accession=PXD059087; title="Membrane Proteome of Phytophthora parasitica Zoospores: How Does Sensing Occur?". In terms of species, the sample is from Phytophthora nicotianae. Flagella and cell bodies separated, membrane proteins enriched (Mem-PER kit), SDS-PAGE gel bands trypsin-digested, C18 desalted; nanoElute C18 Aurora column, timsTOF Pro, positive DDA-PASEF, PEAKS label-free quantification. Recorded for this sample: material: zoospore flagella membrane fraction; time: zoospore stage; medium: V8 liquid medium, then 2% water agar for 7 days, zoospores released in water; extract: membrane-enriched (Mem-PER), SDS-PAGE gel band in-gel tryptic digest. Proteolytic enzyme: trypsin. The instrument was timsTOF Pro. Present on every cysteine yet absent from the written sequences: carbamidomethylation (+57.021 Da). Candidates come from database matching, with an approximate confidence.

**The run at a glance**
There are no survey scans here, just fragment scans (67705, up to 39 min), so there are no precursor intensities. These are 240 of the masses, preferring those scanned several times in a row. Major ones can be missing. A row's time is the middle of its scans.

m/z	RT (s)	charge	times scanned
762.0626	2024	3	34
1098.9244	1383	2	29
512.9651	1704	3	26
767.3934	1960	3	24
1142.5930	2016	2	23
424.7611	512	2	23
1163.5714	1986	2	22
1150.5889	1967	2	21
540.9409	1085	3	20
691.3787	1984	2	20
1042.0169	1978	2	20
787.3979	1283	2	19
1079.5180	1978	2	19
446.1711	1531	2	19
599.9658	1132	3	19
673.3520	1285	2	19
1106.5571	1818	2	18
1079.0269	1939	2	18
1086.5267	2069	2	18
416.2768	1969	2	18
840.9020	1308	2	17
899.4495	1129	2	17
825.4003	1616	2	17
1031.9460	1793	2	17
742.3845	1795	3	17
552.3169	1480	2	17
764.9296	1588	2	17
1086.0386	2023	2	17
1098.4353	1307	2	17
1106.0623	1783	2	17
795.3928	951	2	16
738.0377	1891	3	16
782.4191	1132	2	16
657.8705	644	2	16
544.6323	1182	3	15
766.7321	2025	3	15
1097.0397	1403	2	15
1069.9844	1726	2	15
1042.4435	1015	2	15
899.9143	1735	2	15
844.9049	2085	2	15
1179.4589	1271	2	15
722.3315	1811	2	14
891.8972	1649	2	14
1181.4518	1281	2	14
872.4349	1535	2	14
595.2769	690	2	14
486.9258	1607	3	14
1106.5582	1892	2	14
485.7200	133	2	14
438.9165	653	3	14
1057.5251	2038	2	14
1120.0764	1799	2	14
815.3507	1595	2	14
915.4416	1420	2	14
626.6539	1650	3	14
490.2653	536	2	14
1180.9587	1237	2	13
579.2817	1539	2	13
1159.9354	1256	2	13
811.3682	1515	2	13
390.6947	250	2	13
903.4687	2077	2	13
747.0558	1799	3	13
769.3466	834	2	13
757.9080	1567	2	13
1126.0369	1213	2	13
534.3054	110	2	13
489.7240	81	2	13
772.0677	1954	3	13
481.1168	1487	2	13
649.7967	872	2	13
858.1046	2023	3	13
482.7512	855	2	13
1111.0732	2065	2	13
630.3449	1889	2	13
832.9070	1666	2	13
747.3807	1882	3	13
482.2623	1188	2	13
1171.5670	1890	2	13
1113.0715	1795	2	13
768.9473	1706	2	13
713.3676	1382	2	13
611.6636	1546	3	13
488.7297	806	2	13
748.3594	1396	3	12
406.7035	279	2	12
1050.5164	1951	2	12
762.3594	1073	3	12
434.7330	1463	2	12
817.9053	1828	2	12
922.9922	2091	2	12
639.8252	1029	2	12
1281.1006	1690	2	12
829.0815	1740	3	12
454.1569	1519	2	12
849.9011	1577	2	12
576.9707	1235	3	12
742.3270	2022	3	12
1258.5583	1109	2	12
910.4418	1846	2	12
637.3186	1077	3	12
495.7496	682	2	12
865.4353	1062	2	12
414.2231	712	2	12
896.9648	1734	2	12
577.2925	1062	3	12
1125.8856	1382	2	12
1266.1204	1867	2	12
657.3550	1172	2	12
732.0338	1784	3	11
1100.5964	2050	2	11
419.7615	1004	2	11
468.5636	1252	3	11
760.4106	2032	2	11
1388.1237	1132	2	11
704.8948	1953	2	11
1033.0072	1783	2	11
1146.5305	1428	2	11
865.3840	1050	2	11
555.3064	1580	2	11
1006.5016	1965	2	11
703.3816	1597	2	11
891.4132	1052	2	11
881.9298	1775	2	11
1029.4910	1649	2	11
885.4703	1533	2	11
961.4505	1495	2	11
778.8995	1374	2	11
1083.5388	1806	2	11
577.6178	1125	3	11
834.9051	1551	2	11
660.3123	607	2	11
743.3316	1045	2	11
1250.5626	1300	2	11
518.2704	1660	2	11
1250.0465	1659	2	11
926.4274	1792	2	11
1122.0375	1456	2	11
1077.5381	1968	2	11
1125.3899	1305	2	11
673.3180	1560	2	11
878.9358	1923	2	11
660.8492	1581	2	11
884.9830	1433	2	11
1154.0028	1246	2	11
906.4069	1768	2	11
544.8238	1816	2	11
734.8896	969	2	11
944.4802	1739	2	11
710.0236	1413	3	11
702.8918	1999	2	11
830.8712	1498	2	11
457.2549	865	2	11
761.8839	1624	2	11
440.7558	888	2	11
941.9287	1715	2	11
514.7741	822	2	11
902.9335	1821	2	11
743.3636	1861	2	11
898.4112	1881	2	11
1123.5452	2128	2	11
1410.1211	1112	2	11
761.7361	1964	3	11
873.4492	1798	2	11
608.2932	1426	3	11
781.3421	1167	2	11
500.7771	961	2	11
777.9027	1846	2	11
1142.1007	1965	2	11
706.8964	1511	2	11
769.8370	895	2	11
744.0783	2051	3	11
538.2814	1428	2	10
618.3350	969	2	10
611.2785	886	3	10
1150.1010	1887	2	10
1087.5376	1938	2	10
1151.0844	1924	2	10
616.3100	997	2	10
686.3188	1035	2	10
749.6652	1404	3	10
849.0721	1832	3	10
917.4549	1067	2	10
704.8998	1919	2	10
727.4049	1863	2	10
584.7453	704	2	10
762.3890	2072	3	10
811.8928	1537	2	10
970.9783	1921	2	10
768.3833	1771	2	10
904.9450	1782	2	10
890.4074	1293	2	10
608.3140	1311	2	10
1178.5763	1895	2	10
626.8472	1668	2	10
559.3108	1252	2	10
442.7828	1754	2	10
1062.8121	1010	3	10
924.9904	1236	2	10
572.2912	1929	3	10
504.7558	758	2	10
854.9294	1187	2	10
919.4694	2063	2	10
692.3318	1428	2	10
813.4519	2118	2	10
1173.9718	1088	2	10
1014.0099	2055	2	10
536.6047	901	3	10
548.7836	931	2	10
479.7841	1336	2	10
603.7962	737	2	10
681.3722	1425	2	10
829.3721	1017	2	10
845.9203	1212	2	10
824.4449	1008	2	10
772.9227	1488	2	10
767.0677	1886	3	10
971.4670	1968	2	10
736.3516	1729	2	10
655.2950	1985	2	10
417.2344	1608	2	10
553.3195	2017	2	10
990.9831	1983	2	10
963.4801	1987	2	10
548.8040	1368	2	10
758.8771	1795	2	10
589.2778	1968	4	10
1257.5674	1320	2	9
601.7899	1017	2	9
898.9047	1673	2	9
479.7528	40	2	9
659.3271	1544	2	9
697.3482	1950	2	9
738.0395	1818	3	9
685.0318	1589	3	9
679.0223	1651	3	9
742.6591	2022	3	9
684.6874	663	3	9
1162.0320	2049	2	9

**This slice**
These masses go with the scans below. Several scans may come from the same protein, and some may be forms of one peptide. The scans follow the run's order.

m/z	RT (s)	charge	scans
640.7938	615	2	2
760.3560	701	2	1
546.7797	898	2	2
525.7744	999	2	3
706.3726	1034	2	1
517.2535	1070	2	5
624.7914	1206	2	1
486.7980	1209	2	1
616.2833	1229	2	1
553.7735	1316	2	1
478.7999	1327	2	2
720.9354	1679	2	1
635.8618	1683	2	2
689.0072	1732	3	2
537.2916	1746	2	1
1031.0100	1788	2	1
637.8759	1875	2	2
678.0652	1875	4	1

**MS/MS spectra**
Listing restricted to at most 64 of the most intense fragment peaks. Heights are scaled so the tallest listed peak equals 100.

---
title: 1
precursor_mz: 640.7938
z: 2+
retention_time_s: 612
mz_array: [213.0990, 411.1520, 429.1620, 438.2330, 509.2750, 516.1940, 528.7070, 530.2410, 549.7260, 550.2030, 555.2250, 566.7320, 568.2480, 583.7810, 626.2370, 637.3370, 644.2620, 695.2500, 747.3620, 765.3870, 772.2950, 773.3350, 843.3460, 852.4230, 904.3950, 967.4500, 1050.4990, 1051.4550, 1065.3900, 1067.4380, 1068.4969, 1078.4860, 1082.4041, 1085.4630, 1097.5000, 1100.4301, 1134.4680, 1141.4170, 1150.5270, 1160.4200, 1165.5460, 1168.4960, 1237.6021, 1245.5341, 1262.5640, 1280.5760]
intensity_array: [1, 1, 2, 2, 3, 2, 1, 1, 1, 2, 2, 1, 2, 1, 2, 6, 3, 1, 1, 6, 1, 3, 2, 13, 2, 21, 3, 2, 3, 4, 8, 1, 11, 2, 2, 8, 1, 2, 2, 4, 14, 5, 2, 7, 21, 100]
Fragment matches:
438.2330  y4
509.2750  y5 +A
637.3370  y6 +Q
765.3870  y7 +Q
852.4230  y8 +S
967.4500  y9 +D
1068.4969  y10 +T
1165.5460  y11 +P
429.1620  b4
516.1940  b5 +S
644.2620  b6 +Q
843.3460  b8 +QA
1134.4680  b11 +GSF
1050.4990  y10-H2O
1051.4550  y10-NH3
411.1520  b4-H2O
626.2370  b6-H2O
1280.5760  precursor
Best hit: DPTDSQQAGSFK
Confidence: 99%
Protein: Transmembrane 9 superfamily member (L914_13586, W2IIK3)

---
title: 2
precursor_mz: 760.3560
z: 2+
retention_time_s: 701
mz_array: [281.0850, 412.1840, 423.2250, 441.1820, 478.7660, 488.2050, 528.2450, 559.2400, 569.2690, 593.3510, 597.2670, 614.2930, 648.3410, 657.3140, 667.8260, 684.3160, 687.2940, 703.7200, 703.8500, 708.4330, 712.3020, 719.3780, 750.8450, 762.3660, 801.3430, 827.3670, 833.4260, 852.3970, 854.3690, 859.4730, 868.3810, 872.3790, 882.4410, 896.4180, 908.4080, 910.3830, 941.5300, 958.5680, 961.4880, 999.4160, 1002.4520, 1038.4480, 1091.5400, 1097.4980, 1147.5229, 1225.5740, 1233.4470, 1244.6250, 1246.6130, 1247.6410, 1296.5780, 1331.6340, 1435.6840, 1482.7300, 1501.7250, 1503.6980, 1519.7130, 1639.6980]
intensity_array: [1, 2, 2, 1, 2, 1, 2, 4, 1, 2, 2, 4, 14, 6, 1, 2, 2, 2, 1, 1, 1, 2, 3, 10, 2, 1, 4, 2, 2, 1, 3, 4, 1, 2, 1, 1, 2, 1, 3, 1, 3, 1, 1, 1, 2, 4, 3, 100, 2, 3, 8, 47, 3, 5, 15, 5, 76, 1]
Fragment matches:
423.2250  y3 +FEK
648.3410  y5 +PQ
719.3780  y6 +A
833.4260  y7 +N
961.4880  y8 +Q
1331.6340  y12
559.2400  b6
687.2940  b7 +Q
801.3430  b8 +N
872.3790  b9 +A
1097.4980  b11 +PQ
614.2930  y11-NH3++
657.3140  y12-H2O++
412.1840  b5-H2O
854.3690  b9-H2O
1519.7130  precursor
597.2670  internal PGEQNA
Best hit: STSPGEQNAPQFEK
Confidence: 99%
Protein: Uncharacterized protein (L917_10566, W2L096)

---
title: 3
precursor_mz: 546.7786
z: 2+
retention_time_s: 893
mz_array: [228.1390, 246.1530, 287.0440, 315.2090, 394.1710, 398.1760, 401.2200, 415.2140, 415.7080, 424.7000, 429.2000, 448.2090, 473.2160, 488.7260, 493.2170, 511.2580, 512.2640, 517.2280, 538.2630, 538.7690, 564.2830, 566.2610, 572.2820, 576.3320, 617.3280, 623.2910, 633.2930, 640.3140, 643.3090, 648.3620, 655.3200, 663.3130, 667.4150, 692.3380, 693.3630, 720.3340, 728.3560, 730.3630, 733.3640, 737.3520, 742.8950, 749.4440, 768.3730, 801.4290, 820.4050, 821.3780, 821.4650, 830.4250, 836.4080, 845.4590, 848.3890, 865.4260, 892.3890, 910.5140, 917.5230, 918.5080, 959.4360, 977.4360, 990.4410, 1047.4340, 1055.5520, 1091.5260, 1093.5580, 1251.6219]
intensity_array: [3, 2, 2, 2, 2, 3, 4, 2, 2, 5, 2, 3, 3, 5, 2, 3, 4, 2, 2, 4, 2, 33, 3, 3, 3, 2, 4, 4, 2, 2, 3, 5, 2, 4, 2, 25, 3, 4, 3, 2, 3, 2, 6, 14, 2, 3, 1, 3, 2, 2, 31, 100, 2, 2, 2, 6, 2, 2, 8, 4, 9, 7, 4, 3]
Fragment matches:
640.3140  y5
768.3730  y6 +Q
865.4260  y7 +P
623.2910  y5-NH3
801.4290  y7-CH4SO
848.3890  y7-NH3
424.7000  y7-NH3++
564.2830  b5-NH3
538.2630  precursor-NH3++
572.2820  internal PQQAF
Best hit: LNPQQAFM[+15.9949]K
Confidence: 40%
Protein: SCP2 domain-containing protein (L914_13332, W2MYW2), if the peptide is right
Likely co-fragmented peptide: HVDVDPGQQV (2+), giving b5 566.2610, y6 643.3090, b6 663.3130, b7 720.3340

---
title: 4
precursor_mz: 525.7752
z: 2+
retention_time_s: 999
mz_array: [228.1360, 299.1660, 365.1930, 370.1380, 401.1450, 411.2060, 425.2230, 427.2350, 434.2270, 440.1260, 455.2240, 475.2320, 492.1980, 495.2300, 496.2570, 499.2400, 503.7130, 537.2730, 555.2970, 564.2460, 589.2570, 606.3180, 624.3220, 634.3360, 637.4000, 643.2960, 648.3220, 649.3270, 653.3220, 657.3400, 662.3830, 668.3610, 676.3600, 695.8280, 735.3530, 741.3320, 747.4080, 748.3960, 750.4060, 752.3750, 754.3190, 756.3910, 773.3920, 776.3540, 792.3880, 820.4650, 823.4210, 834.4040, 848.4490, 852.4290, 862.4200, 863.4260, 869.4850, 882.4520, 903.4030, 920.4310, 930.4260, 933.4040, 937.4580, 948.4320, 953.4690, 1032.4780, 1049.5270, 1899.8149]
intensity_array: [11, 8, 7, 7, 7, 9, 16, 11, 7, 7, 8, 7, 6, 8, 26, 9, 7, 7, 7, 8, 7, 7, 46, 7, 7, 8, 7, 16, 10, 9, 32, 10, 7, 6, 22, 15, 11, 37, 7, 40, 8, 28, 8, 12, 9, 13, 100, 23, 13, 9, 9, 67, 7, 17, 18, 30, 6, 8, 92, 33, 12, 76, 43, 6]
Fragment matches:
425.2230  y3 +FMK
496.2570  y4 +A
624.3220  y5 +Q
752.3750  y6 +Q
823.4210  y7 +A
937.4580  y8 +N
228.1360  b2 +LN
299.1660  b3 +A
427.2350  b4 +Q
555.2970  b5 +Q
773.3920  b7 +AF
735.3530  y6-NH3
920.4310  y8-NH3
537.2730  b5-H2O
475.2320  internal QQAF
Best hit: LNAQQAFMK
Confidence: 99%
Protein: SCP2 domain-containing protein (L914_13332, W2MYW2)

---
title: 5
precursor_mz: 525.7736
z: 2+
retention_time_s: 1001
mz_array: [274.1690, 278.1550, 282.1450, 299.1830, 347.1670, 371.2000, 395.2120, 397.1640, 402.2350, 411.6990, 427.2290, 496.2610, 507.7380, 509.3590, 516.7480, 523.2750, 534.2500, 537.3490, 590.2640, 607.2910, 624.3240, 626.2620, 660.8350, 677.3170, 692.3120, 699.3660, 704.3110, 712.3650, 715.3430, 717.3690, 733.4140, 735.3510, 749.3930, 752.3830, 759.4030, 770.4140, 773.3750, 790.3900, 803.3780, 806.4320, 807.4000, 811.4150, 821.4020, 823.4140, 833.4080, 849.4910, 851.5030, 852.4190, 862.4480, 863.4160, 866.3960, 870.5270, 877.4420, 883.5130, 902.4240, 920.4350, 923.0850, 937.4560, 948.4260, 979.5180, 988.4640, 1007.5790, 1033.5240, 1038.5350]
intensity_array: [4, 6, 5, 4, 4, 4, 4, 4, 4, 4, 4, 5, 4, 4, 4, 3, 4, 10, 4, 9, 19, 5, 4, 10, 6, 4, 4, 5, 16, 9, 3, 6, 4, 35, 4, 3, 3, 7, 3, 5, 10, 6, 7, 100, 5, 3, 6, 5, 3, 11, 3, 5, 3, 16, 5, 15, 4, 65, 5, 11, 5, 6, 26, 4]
The same precursor as scan 4 and at about the same time. The peaks in common include that scan's b4, y4, y5, y6, y7 and y8.
Fragment matches:
278.1550  y2 +MK
496.2610  y4 +AF
624.3240  y5 +Q
752.3830  y6 +Q
823.4140  y7 +A
937.4560  y8 +N
427.2290  b4
607.2910  y5-NH3
735.3510  y6-NH3
920.4350  y8-NH3
282.1450  b3-NH3
Best hit: LNAQQAFMK
Confidence: 99%
Protein: SCP2 domain-containing protein (L914_13332, W2MYW2)

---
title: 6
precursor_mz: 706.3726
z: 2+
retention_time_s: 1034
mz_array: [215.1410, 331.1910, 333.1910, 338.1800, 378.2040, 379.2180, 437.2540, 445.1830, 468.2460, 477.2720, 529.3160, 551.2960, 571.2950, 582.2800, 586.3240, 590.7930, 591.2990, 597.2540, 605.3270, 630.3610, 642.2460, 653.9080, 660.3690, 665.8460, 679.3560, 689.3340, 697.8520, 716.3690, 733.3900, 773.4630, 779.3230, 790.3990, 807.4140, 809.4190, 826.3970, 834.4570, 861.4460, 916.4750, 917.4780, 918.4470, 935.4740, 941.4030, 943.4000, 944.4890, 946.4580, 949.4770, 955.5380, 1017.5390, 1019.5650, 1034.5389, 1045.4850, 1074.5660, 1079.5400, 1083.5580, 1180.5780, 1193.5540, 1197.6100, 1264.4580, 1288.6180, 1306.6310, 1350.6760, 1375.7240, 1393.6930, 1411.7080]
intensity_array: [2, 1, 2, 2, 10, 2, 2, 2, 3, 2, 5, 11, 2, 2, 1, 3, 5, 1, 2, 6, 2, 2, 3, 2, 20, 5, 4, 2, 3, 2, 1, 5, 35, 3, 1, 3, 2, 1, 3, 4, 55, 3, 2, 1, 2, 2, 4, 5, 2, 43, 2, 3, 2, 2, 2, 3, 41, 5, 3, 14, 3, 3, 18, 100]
Fragment matches:
338.1800  y2 +YR
437.2540  y3 +V
551.2960  y4 +N
679.3560  y5 +Q
807.4140  y6 +Q
935.4740  y7 +Q
468.2460  y7++
1034.5389  y8 +V
1197.6100  y9 +Y
215.1410  b2 +TL
378.2040  b3 +Y
477.2720  b4 +V
605.3270  b5 +Q
733.3900  b6 +Q
861.4460  b7 +Q
1074.5660  b9 +NV
790.3990  y6-NH3
918.4470  y7-NH3
1180.5780  y9-NH3
590.7930  y9-NH3++
716.3690  b6-NH3
697.8520  precursor-NH3++
Best hit: TLYVQQQNVYR
Confidence: 99%
Protein: Uncharacterized protein (L917_10566, W2L096)

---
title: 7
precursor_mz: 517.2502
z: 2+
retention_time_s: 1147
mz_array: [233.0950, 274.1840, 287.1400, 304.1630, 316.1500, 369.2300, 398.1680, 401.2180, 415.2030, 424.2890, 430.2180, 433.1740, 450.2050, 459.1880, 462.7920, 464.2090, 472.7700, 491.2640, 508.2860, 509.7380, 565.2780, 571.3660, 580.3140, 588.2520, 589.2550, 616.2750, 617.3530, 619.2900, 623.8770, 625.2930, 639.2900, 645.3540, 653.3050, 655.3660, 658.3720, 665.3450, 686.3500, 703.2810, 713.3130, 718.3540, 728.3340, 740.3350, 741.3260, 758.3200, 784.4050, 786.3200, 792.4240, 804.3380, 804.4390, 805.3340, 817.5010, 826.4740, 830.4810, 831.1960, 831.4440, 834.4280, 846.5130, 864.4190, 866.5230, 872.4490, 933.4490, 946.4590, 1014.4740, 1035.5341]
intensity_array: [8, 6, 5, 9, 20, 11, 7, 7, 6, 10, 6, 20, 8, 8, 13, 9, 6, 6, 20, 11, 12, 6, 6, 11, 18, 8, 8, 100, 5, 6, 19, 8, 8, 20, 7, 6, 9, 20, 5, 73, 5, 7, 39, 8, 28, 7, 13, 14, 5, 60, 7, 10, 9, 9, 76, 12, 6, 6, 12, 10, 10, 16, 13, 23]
Fragment matches:
304.1630  y2 +ER
619.2900  y4 +WE
718.3540  y5 +V
831.4440  y6 +I
946.4590  y7 +D
316.1500  b3 +SDI
287.1400  y2-NH3
Best hit: SDIVWEER
Confidence: 99%
Protein: Transmembrane 9 superfamily member (L914_13586, W2IIK3)

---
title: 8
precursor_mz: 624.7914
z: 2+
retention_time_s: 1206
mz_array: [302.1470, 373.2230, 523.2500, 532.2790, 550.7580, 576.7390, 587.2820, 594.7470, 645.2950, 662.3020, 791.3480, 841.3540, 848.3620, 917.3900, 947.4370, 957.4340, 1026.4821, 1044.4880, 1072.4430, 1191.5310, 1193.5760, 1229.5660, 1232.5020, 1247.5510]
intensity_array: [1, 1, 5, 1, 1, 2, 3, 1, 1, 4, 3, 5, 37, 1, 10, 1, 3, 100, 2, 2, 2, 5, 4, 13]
Fragment matches:
662.3020  y6
791.3480  y7 +E
848.3620  y8 +G
947.4370  y9 +V
1044.4880  y10 +P
1191.5310  y11 +F
302.1470  b3 +GFP
587.2820  b6 +VGE
1026.4821  y10-H2O
Best hit: GFPVGEVDEDGK
Confidence: 99%
Protein: Transmembrane 9 superfamily member (L914_13586, W2IIK3)

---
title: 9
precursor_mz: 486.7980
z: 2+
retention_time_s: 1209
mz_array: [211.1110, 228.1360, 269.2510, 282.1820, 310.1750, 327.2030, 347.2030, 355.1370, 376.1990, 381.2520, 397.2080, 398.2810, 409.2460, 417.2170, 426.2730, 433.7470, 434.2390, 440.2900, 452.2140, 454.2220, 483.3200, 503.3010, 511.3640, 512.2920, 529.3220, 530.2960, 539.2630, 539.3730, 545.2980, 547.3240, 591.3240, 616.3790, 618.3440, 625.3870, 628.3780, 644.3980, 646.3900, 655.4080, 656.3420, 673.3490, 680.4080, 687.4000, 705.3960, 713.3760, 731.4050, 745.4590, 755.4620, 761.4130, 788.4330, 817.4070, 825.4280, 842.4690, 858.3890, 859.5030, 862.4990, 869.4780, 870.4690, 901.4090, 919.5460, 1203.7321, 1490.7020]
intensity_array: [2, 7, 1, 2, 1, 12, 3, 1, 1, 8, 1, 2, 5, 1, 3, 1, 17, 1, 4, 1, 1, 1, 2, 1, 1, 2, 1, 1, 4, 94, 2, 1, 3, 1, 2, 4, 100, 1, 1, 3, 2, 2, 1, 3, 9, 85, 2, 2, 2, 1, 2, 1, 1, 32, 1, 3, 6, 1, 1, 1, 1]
Fragment matches:
347.2030  y3 +ATR
434.2390  y4 +S
547.3240  y5 +L
646.3900  y6 +V
745.4590  y7 +V
859.5030  y8 +N
228.1360  b2 +LN
327.2030  b3 +V
426.2730  b4 +V
417.2170  y4-NH3
530.2960  y5-NH3
628.3780  y6-H2O
842.4690  y8-NH3
211.1110  b2-NH3
310.1750  b3-NH3
409.2460  b4-NH3
680.4080  b7-NH3
398.2810  a4
Best hit: LNVVLSATR
Confidence: 99%
Protein: a variant or close relative of SCP2 domain-containing protein (L914_13332, W2MYW2)

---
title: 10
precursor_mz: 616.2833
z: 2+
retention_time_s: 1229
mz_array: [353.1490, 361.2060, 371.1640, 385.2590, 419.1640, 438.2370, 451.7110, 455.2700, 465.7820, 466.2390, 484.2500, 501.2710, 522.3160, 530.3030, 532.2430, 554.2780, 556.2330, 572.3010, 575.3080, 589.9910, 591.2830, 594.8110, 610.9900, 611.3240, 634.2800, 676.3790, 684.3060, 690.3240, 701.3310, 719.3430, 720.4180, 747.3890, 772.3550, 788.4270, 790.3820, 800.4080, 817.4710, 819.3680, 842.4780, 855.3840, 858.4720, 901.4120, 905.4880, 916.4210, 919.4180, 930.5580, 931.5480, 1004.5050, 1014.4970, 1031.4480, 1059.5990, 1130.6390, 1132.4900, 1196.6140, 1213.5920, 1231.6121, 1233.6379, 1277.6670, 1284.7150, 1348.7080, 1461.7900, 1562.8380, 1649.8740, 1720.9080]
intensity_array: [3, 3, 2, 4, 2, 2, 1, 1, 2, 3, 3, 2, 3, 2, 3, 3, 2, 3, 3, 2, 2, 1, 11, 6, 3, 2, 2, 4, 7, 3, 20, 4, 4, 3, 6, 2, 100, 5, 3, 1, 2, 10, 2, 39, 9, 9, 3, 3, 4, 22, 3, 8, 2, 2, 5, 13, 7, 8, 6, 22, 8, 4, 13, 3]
Fragment matches:
690.3240  y5
819.3680  y6 +E
916.4210  y7 +P
1031.4480  y8 +D
1132.4900  y9 +T
Best hit: VTDPEDVDWR
Confidence: 99%
Protein: Uncharacterized protein (L917_10566, W2L096)
Likely co-fragmented peptide: QASTIAM[+15.9949]AELPPTHPIR (3+), giving y3 385.2590, b5 501.2710, y4 522.3160, b7 719.3430, y6 720.4180, b8 790.3820, y7 817.4710, b9 919.4180, y8 930.5580, y9 1059.5990, y10 1130.6390, y11 1277.6670, y12 1348.7080, y13 1461.7900, y14 1562.8380, y15 1649.8740, y16 1720.9080

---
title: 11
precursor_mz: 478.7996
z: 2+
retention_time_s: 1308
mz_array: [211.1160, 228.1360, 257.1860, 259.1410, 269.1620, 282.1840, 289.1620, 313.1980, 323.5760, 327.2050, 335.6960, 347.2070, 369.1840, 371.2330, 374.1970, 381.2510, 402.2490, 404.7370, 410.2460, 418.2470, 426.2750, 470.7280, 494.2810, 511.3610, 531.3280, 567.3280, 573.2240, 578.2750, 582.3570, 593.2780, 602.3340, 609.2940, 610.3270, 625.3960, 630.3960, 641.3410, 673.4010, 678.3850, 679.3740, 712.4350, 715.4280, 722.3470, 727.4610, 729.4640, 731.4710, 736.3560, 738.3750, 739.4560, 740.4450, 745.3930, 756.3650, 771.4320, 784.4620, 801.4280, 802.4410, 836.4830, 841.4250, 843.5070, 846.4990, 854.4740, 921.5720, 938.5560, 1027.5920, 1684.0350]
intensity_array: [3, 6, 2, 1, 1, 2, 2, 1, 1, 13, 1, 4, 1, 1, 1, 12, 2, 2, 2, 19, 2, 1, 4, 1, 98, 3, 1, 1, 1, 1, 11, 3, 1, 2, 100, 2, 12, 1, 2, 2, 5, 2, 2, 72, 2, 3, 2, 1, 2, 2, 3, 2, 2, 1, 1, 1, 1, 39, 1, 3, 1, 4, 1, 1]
Fragment matches:
347.2070  y3 +ATR
418.2470  y4 +A
531.3280  y5 +L
630.3960  y6 +V
729.4640  y7 +V
843.5070  y8 +N
228.1360  b2 +LN
327.2050  b3 +V
426.2750  b4 +V
259.1410  y2-NH3
712.4350  y7-NH3
Best hit: LNVVLAATR
Confidence: 99%
Protein: SCP2 domain-containing protein (L914_13332, W2MYW2)

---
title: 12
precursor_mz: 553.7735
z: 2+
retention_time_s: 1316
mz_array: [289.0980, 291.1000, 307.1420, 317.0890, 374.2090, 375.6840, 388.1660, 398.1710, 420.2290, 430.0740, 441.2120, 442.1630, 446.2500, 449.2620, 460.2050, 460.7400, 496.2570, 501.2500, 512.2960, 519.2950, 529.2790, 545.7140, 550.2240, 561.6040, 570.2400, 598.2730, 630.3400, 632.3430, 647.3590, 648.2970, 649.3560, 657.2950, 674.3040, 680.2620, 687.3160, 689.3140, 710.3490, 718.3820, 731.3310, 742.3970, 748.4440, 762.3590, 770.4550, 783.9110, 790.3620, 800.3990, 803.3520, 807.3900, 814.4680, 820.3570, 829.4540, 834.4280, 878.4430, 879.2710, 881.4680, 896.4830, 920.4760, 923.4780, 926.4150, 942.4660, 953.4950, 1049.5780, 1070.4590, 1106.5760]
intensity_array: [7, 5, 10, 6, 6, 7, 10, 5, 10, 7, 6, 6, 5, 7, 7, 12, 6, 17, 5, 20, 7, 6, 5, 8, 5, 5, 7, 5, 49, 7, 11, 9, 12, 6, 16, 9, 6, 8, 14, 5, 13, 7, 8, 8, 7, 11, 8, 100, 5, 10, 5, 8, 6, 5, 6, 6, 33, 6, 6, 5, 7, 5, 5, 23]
Fragment matches:
307.1420  y2 +CK
420.2290  y3 +L
519.2950  y4 +V
647.3590  y5 +Q
807.3900  y6 +C
920.4760  y7 +I
460.7400  y7++
496.2570  y8++ +A
687.3160  b6
800.3990  b7 +L
630.3400  y5-NH3
790.3620  y6-NH3
570.2400  b5-H2O
289.0980  internal CQ
388.1660  internal CQV
501.2500  internal ICQV
Best hit: DAICQVLCK
Confidence: 99%
Protein: Transmembrane 9 superfamily member (L914_13586, W2IIK3)

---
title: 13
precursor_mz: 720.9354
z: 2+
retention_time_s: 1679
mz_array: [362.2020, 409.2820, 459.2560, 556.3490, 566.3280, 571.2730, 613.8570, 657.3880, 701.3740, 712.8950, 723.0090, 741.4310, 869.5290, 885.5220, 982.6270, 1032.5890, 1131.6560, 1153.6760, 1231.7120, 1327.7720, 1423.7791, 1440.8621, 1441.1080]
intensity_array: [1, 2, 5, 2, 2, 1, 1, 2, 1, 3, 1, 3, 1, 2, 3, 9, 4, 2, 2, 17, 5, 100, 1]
Fragment matches:
362.2020  y3 +QSK
459.2560  y4 +P
885.5220  y8
1032.5890  y9 +F
1131.6560  y10 +V
566.3280  y10++
1327.7720  y12 +PV
409.2820  b4
556.3490  b5 +F
741.4310  b7 +NA
982.6270  b9 +LK
1440.8621  precursor
Best hit: LPVVFNALKPQSK
Confidence: 99%
Protein: SCP2 domain-containing protein (L914_13332, W2MYW2)

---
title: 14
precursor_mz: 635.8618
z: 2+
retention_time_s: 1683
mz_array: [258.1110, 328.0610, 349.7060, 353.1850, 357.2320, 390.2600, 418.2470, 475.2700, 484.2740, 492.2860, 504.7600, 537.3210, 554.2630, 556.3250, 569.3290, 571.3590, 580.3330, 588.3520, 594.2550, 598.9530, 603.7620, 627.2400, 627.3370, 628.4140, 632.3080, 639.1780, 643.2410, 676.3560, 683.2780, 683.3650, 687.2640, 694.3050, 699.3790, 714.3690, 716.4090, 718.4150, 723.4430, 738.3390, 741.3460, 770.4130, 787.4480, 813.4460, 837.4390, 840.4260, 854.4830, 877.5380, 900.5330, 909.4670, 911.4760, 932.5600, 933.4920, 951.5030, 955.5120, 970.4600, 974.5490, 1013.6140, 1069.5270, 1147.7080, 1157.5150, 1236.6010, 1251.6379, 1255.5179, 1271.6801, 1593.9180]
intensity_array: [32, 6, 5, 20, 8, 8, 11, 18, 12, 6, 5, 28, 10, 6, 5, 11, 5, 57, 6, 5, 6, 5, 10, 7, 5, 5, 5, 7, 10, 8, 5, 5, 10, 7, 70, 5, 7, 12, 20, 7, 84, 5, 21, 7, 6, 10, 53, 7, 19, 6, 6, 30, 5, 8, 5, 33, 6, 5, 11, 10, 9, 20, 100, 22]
Fragment matches:
418.2470  y4
475.2700  y5 +G
588.3520  y6 +I
716.4090  y7 +Q
787.4480  y8 +A
900.5330  y9 +L
1013.6140  y10 +I
258.1110  b2 +EQ
484.2740  b4 +IL
683.3650  b6 +AQ
699.3790  y7-NH3
349.7060  y7-H2O++
770.4130  y8-NH3
353.1850  b3-H2O
Best hit: EQILAQIGSVGR
Confidence: 99%
Protein: Uncharacterized protein (L917_16652, W2KFK5)

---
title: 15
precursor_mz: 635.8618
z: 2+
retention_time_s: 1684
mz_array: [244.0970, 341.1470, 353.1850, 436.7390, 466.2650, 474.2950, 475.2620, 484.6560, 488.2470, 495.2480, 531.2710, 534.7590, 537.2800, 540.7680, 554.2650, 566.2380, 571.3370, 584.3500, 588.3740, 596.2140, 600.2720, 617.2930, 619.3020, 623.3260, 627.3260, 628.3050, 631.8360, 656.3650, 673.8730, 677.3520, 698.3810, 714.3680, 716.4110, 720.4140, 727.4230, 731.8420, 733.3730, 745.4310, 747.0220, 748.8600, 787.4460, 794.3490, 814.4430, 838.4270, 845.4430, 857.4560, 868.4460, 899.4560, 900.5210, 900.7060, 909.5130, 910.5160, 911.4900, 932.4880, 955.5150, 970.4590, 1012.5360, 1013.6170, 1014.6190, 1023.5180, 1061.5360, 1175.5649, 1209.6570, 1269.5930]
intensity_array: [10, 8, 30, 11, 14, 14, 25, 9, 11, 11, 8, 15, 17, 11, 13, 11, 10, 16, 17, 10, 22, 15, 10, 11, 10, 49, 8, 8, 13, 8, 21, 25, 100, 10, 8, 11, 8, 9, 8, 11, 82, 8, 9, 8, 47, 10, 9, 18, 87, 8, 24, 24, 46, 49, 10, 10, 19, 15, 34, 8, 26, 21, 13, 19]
Same precursor as scan 14 and at about the same time. Shared peaks include scan 14's y5, y7, y8, y9 and y10.
Fragment matches:
475.2620  y5
716.4110  y7 +QI
787.4460  y8 +A
900.5210  y9 +L
1013.6170  y10 +I
571.3370  y11++ +Q
698.3810  y7-H2O
353.1850  b3-H2O
466.2650  b4-H2O
Best hit: EQILAQIGSVGR
Confidence: 99%
Protein: Uncharacterized protein (L917_16652, W2KFK5)

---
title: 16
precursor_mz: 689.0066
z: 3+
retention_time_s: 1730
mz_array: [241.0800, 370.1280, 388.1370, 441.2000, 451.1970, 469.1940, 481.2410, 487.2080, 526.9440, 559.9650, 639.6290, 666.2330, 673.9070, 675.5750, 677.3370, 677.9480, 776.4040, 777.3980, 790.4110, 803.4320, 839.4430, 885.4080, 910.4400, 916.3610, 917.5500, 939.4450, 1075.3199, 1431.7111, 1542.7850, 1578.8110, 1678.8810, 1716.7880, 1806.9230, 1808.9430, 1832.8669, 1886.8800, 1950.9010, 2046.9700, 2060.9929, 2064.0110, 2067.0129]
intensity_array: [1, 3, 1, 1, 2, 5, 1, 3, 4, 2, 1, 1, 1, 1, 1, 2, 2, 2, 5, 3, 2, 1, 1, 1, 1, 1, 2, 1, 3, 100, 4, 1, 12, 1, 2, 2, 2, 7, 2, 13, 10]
Fragment matches: -
Best hit: no confident match

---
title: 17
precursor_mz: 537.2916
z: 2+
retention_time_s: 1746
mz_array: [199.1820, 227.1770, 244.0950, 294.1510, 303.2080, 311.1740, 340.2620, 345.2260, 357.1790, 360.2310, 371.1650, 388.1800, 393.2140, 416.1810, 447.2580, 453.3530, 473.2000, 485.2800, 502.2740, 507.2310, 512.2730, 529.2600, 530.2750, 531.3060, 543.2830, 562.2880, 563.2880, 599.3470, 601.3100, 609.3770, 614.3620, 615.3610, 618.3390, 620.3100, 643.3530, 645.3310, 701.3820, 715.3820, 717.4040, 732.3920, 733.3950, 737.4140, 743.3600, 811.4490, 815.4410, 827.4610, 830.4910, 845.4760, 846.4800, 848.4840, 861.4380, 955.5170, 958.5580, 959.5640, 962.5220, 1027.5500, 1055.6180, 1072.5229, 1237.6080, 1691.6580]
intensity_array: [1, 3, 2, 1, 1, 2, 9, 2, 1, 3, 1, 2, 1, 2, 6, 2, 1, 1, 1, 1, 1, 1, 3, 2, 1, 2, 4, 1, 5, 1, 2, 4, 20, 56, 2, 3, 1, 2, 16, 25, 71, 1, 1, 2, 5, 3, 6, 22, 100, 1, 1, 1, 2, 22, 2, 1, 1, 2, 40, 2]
Fragment matches:
345.2260  y3 +GIR
531.3060  y4 +W
618.3390  y5 +S
717.4040  y6 +V
830.4910  y7 +L
244.0950  b2 +EN
357.1790  b3 +L
543.2830  b5 +VS
601.3100  y5-NH3
Best hit: ENLVSWGIR
Confidence: 90%
Protein: Uncharacterized protein (L917_16652, W2KFK5)

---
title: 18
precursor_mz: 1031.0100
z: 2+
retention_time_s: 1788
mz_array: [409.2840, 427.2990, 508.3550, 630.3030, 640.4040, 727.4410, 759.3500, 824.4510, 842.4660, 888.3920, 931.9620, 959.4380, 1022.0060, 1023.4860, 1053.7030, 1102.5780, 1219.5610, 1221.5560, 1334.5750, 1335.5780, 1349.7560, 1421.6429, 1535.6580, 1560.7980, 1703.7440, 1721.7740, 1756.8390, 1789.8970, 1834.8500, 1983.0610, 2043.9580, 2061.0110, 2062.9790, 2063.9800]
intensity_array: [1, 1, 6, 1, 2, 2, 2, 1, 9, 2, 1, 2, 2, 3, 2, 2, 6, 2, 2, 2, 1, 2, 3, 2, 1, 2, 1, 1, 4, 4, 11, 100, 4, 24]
Fragment matches:
630.3030  y6
759.3500  y7 +E
888.3920  y8 +E
959.4380  y9 +A
1219.5610  y11 +PY
1334.5750  y12 +D
1535.6580  y14 +NS
1721.7740  y16 +SV
1834.8500  y17 +I
427.2990  b4
640.4040  b6 +VN
727.4410  b7 +S
842.4660  b8 +D
1102.5780  b10 +PY
1703.7440  y16-H2O
409.2840  b4-H2O
508.3550  b5-H2O
824.4510  b8-H2O
1022.0060  precursor-H2O++
2061.0110  precursor
1335.5780  y12 isotope
Best hit: IIISVNSDPYAEEDGDVPK
Confidence: 99%
Protein: Transmembrane 9 superfamily member (L914_13586, W2IIK3)

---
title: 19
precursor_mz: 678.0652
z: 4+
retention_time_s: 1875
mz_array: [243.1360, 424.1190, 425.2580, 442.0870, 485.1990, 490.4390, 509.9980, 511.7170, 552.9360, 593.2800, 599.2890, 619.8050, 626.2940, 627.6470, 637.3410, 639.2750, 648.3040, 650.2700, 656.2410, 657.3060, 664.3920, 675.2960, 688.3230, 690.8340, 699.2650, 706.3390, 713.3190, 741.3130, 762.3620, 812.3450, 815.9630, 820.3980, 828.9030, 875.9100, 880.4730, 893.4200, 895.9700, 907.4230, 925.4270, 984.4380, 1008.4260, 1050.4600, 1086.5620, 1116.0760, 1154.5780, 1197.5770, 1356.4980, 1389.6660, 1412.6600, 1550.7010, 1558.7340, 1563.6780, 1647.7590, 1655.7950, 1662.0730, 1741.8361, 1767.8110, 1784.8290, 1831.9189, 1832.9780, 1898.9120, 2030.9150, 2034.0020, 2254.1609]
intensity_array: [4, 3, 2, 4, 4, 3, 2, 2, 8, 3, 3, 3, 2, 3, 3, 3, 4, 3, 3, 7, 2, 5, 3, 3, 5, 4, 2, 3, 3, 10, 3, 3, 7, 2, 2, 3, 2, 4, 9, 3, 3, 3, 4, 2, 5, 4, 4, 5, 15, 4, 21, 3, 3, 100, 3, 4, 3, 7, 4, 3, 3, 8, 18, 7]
Fragment matches: -
Best hit: unassigned

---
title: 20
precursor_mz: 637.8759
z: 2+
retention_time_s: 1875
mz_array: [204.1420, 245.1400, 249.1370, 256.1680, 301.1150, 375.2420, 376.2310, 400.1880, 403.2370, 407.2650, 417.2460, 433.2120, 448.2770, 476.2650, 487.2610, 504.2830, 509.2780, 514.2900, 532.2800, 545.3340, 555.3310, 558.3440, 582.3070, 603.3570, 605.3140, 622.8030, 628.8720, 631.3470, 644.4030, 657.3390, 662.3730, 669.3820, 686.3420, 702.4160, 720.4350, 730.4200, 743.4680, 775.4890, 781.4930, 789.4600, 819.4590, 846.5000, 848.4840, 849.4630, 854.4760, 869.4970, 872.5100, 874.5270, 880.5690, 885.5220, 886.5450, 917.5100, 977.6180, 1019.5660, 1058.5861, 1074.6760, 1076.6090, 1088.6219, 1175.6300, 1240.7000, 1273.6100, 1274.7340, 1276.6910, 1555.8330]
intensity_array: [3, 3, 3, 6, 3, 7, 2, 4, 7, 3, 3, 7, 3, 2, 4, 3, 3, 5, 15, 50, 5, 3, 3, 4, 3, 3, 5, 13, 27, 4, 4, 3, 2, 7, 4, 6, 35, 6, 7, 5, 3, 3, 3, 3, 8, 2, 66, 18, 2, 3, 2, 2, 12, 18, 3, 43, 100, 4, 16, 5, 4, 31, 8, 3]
Fragment matches:
448.2770  y4
545.3340  y5 +P
644.4030  y6 +V
743.4680  y7 +V
872.5100  y8 +E
1076.6090  y10 +GF
256.1680  b3 +VVG
403.2370  b4 +F
532.2800  b5 +E
631.3470  b6 +V
730.4200  b7 +V
1058.5861  y10-H2O
375.2420  a4
504.2830  a5
603.3570  a6
628.8720  precursor-H2O++
433.2120  internal VGFE
Best hit: VVGFEVVPTSIK
Confidence: 99%
Protein: Transmembrane 9 superfamily member (L914_13586, W2IIK3)

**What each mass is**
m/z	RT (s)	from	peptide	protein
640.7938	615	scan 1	DPTDSQQAGSFK	Transmembrane 9 superfamily member (W2IIK3)
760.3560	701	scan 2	STSPGEQNAPQFEK	Uncharacterized protein (W2L096)
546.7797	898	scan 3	LNPQQAFM[+15.9949]K (only a guess)	SCP2 domain-containing protein (W2MYW2), if the peptide is right
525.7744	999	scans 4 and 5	LNAQQAFMK	SCP2 domain-containing protein (W2MYW2)
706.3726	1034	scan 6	TLYVQQQNVYR	Uncharacterized protein (W2L096)
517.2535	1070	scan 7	SDIVWEER	Transmembrane 9 superfamily member (W2IIK3)
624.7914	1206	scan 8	GFPVGEVDEDGK	Transmembrane 9 superfamily member (W2IIK3)
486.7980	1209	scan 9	LNVVLSATR	a variant or close relative of SCP2 domain-containing protein (W2MYW2)
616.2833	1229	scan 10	VTDPEDVDWR	Uncharacterized protein (W2L096)
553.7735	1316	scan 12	DAICQVLCK	Transmembrane 9 superfamily member (W2IIK3)
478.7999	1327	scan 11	LNVVLAATR	SCP2 domain-containing protein (W2MYW2)
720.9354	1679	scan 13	LPVVFNALKPQSK	SCP2 domain-containing protein (W2MYW2)
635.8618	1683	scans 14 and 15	EQILAQIGSVGR	Uncharacterized protein (W2KFK5)
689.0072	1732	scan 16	unknown	-
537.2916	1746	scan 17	ENLVSWGIR	Uncharacterized protein (W2KFK5)
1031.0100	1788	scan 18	IIISVNSDPYAEEDGDVPK	Transmembrane 9 superfamily member (W2IIK3)
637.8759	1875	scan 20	VVGFEVVPTSIK	Transmembrane 9 superfamily member (W2IIK3)
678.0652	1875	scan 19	unknown	-

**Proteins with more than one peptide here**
- Scans 1, 7, 8, 12, 18 and 20: 6 peptides of Transmembrane 9 superfamily member (L914_13586, W2IIK3). These scans cover residues 97-105, 140-151, 153-164, 173-191, 194-205 and 259-266 of its 645 residues.
- Scans 2, 6 and 10: 3 peptides of Uncharacterized protein (L917_10566, W2L096). These scans cover residues 37-50, 239-249 and 256-265 of its 293 residues.
- Scans 4, 5, 9, 11 and 13: 4 peptides of SCP2 domain-containing protein (L914_13332, W2MYW2) or of its close relatives. Scan 3 may belong here too.
- Scans 14, 15 and 17: 2 peptides of Uncharacterized protein (L917_16652, W2KFK5). These scans cover residues 746-754 and 760-771 of its 2264 residues.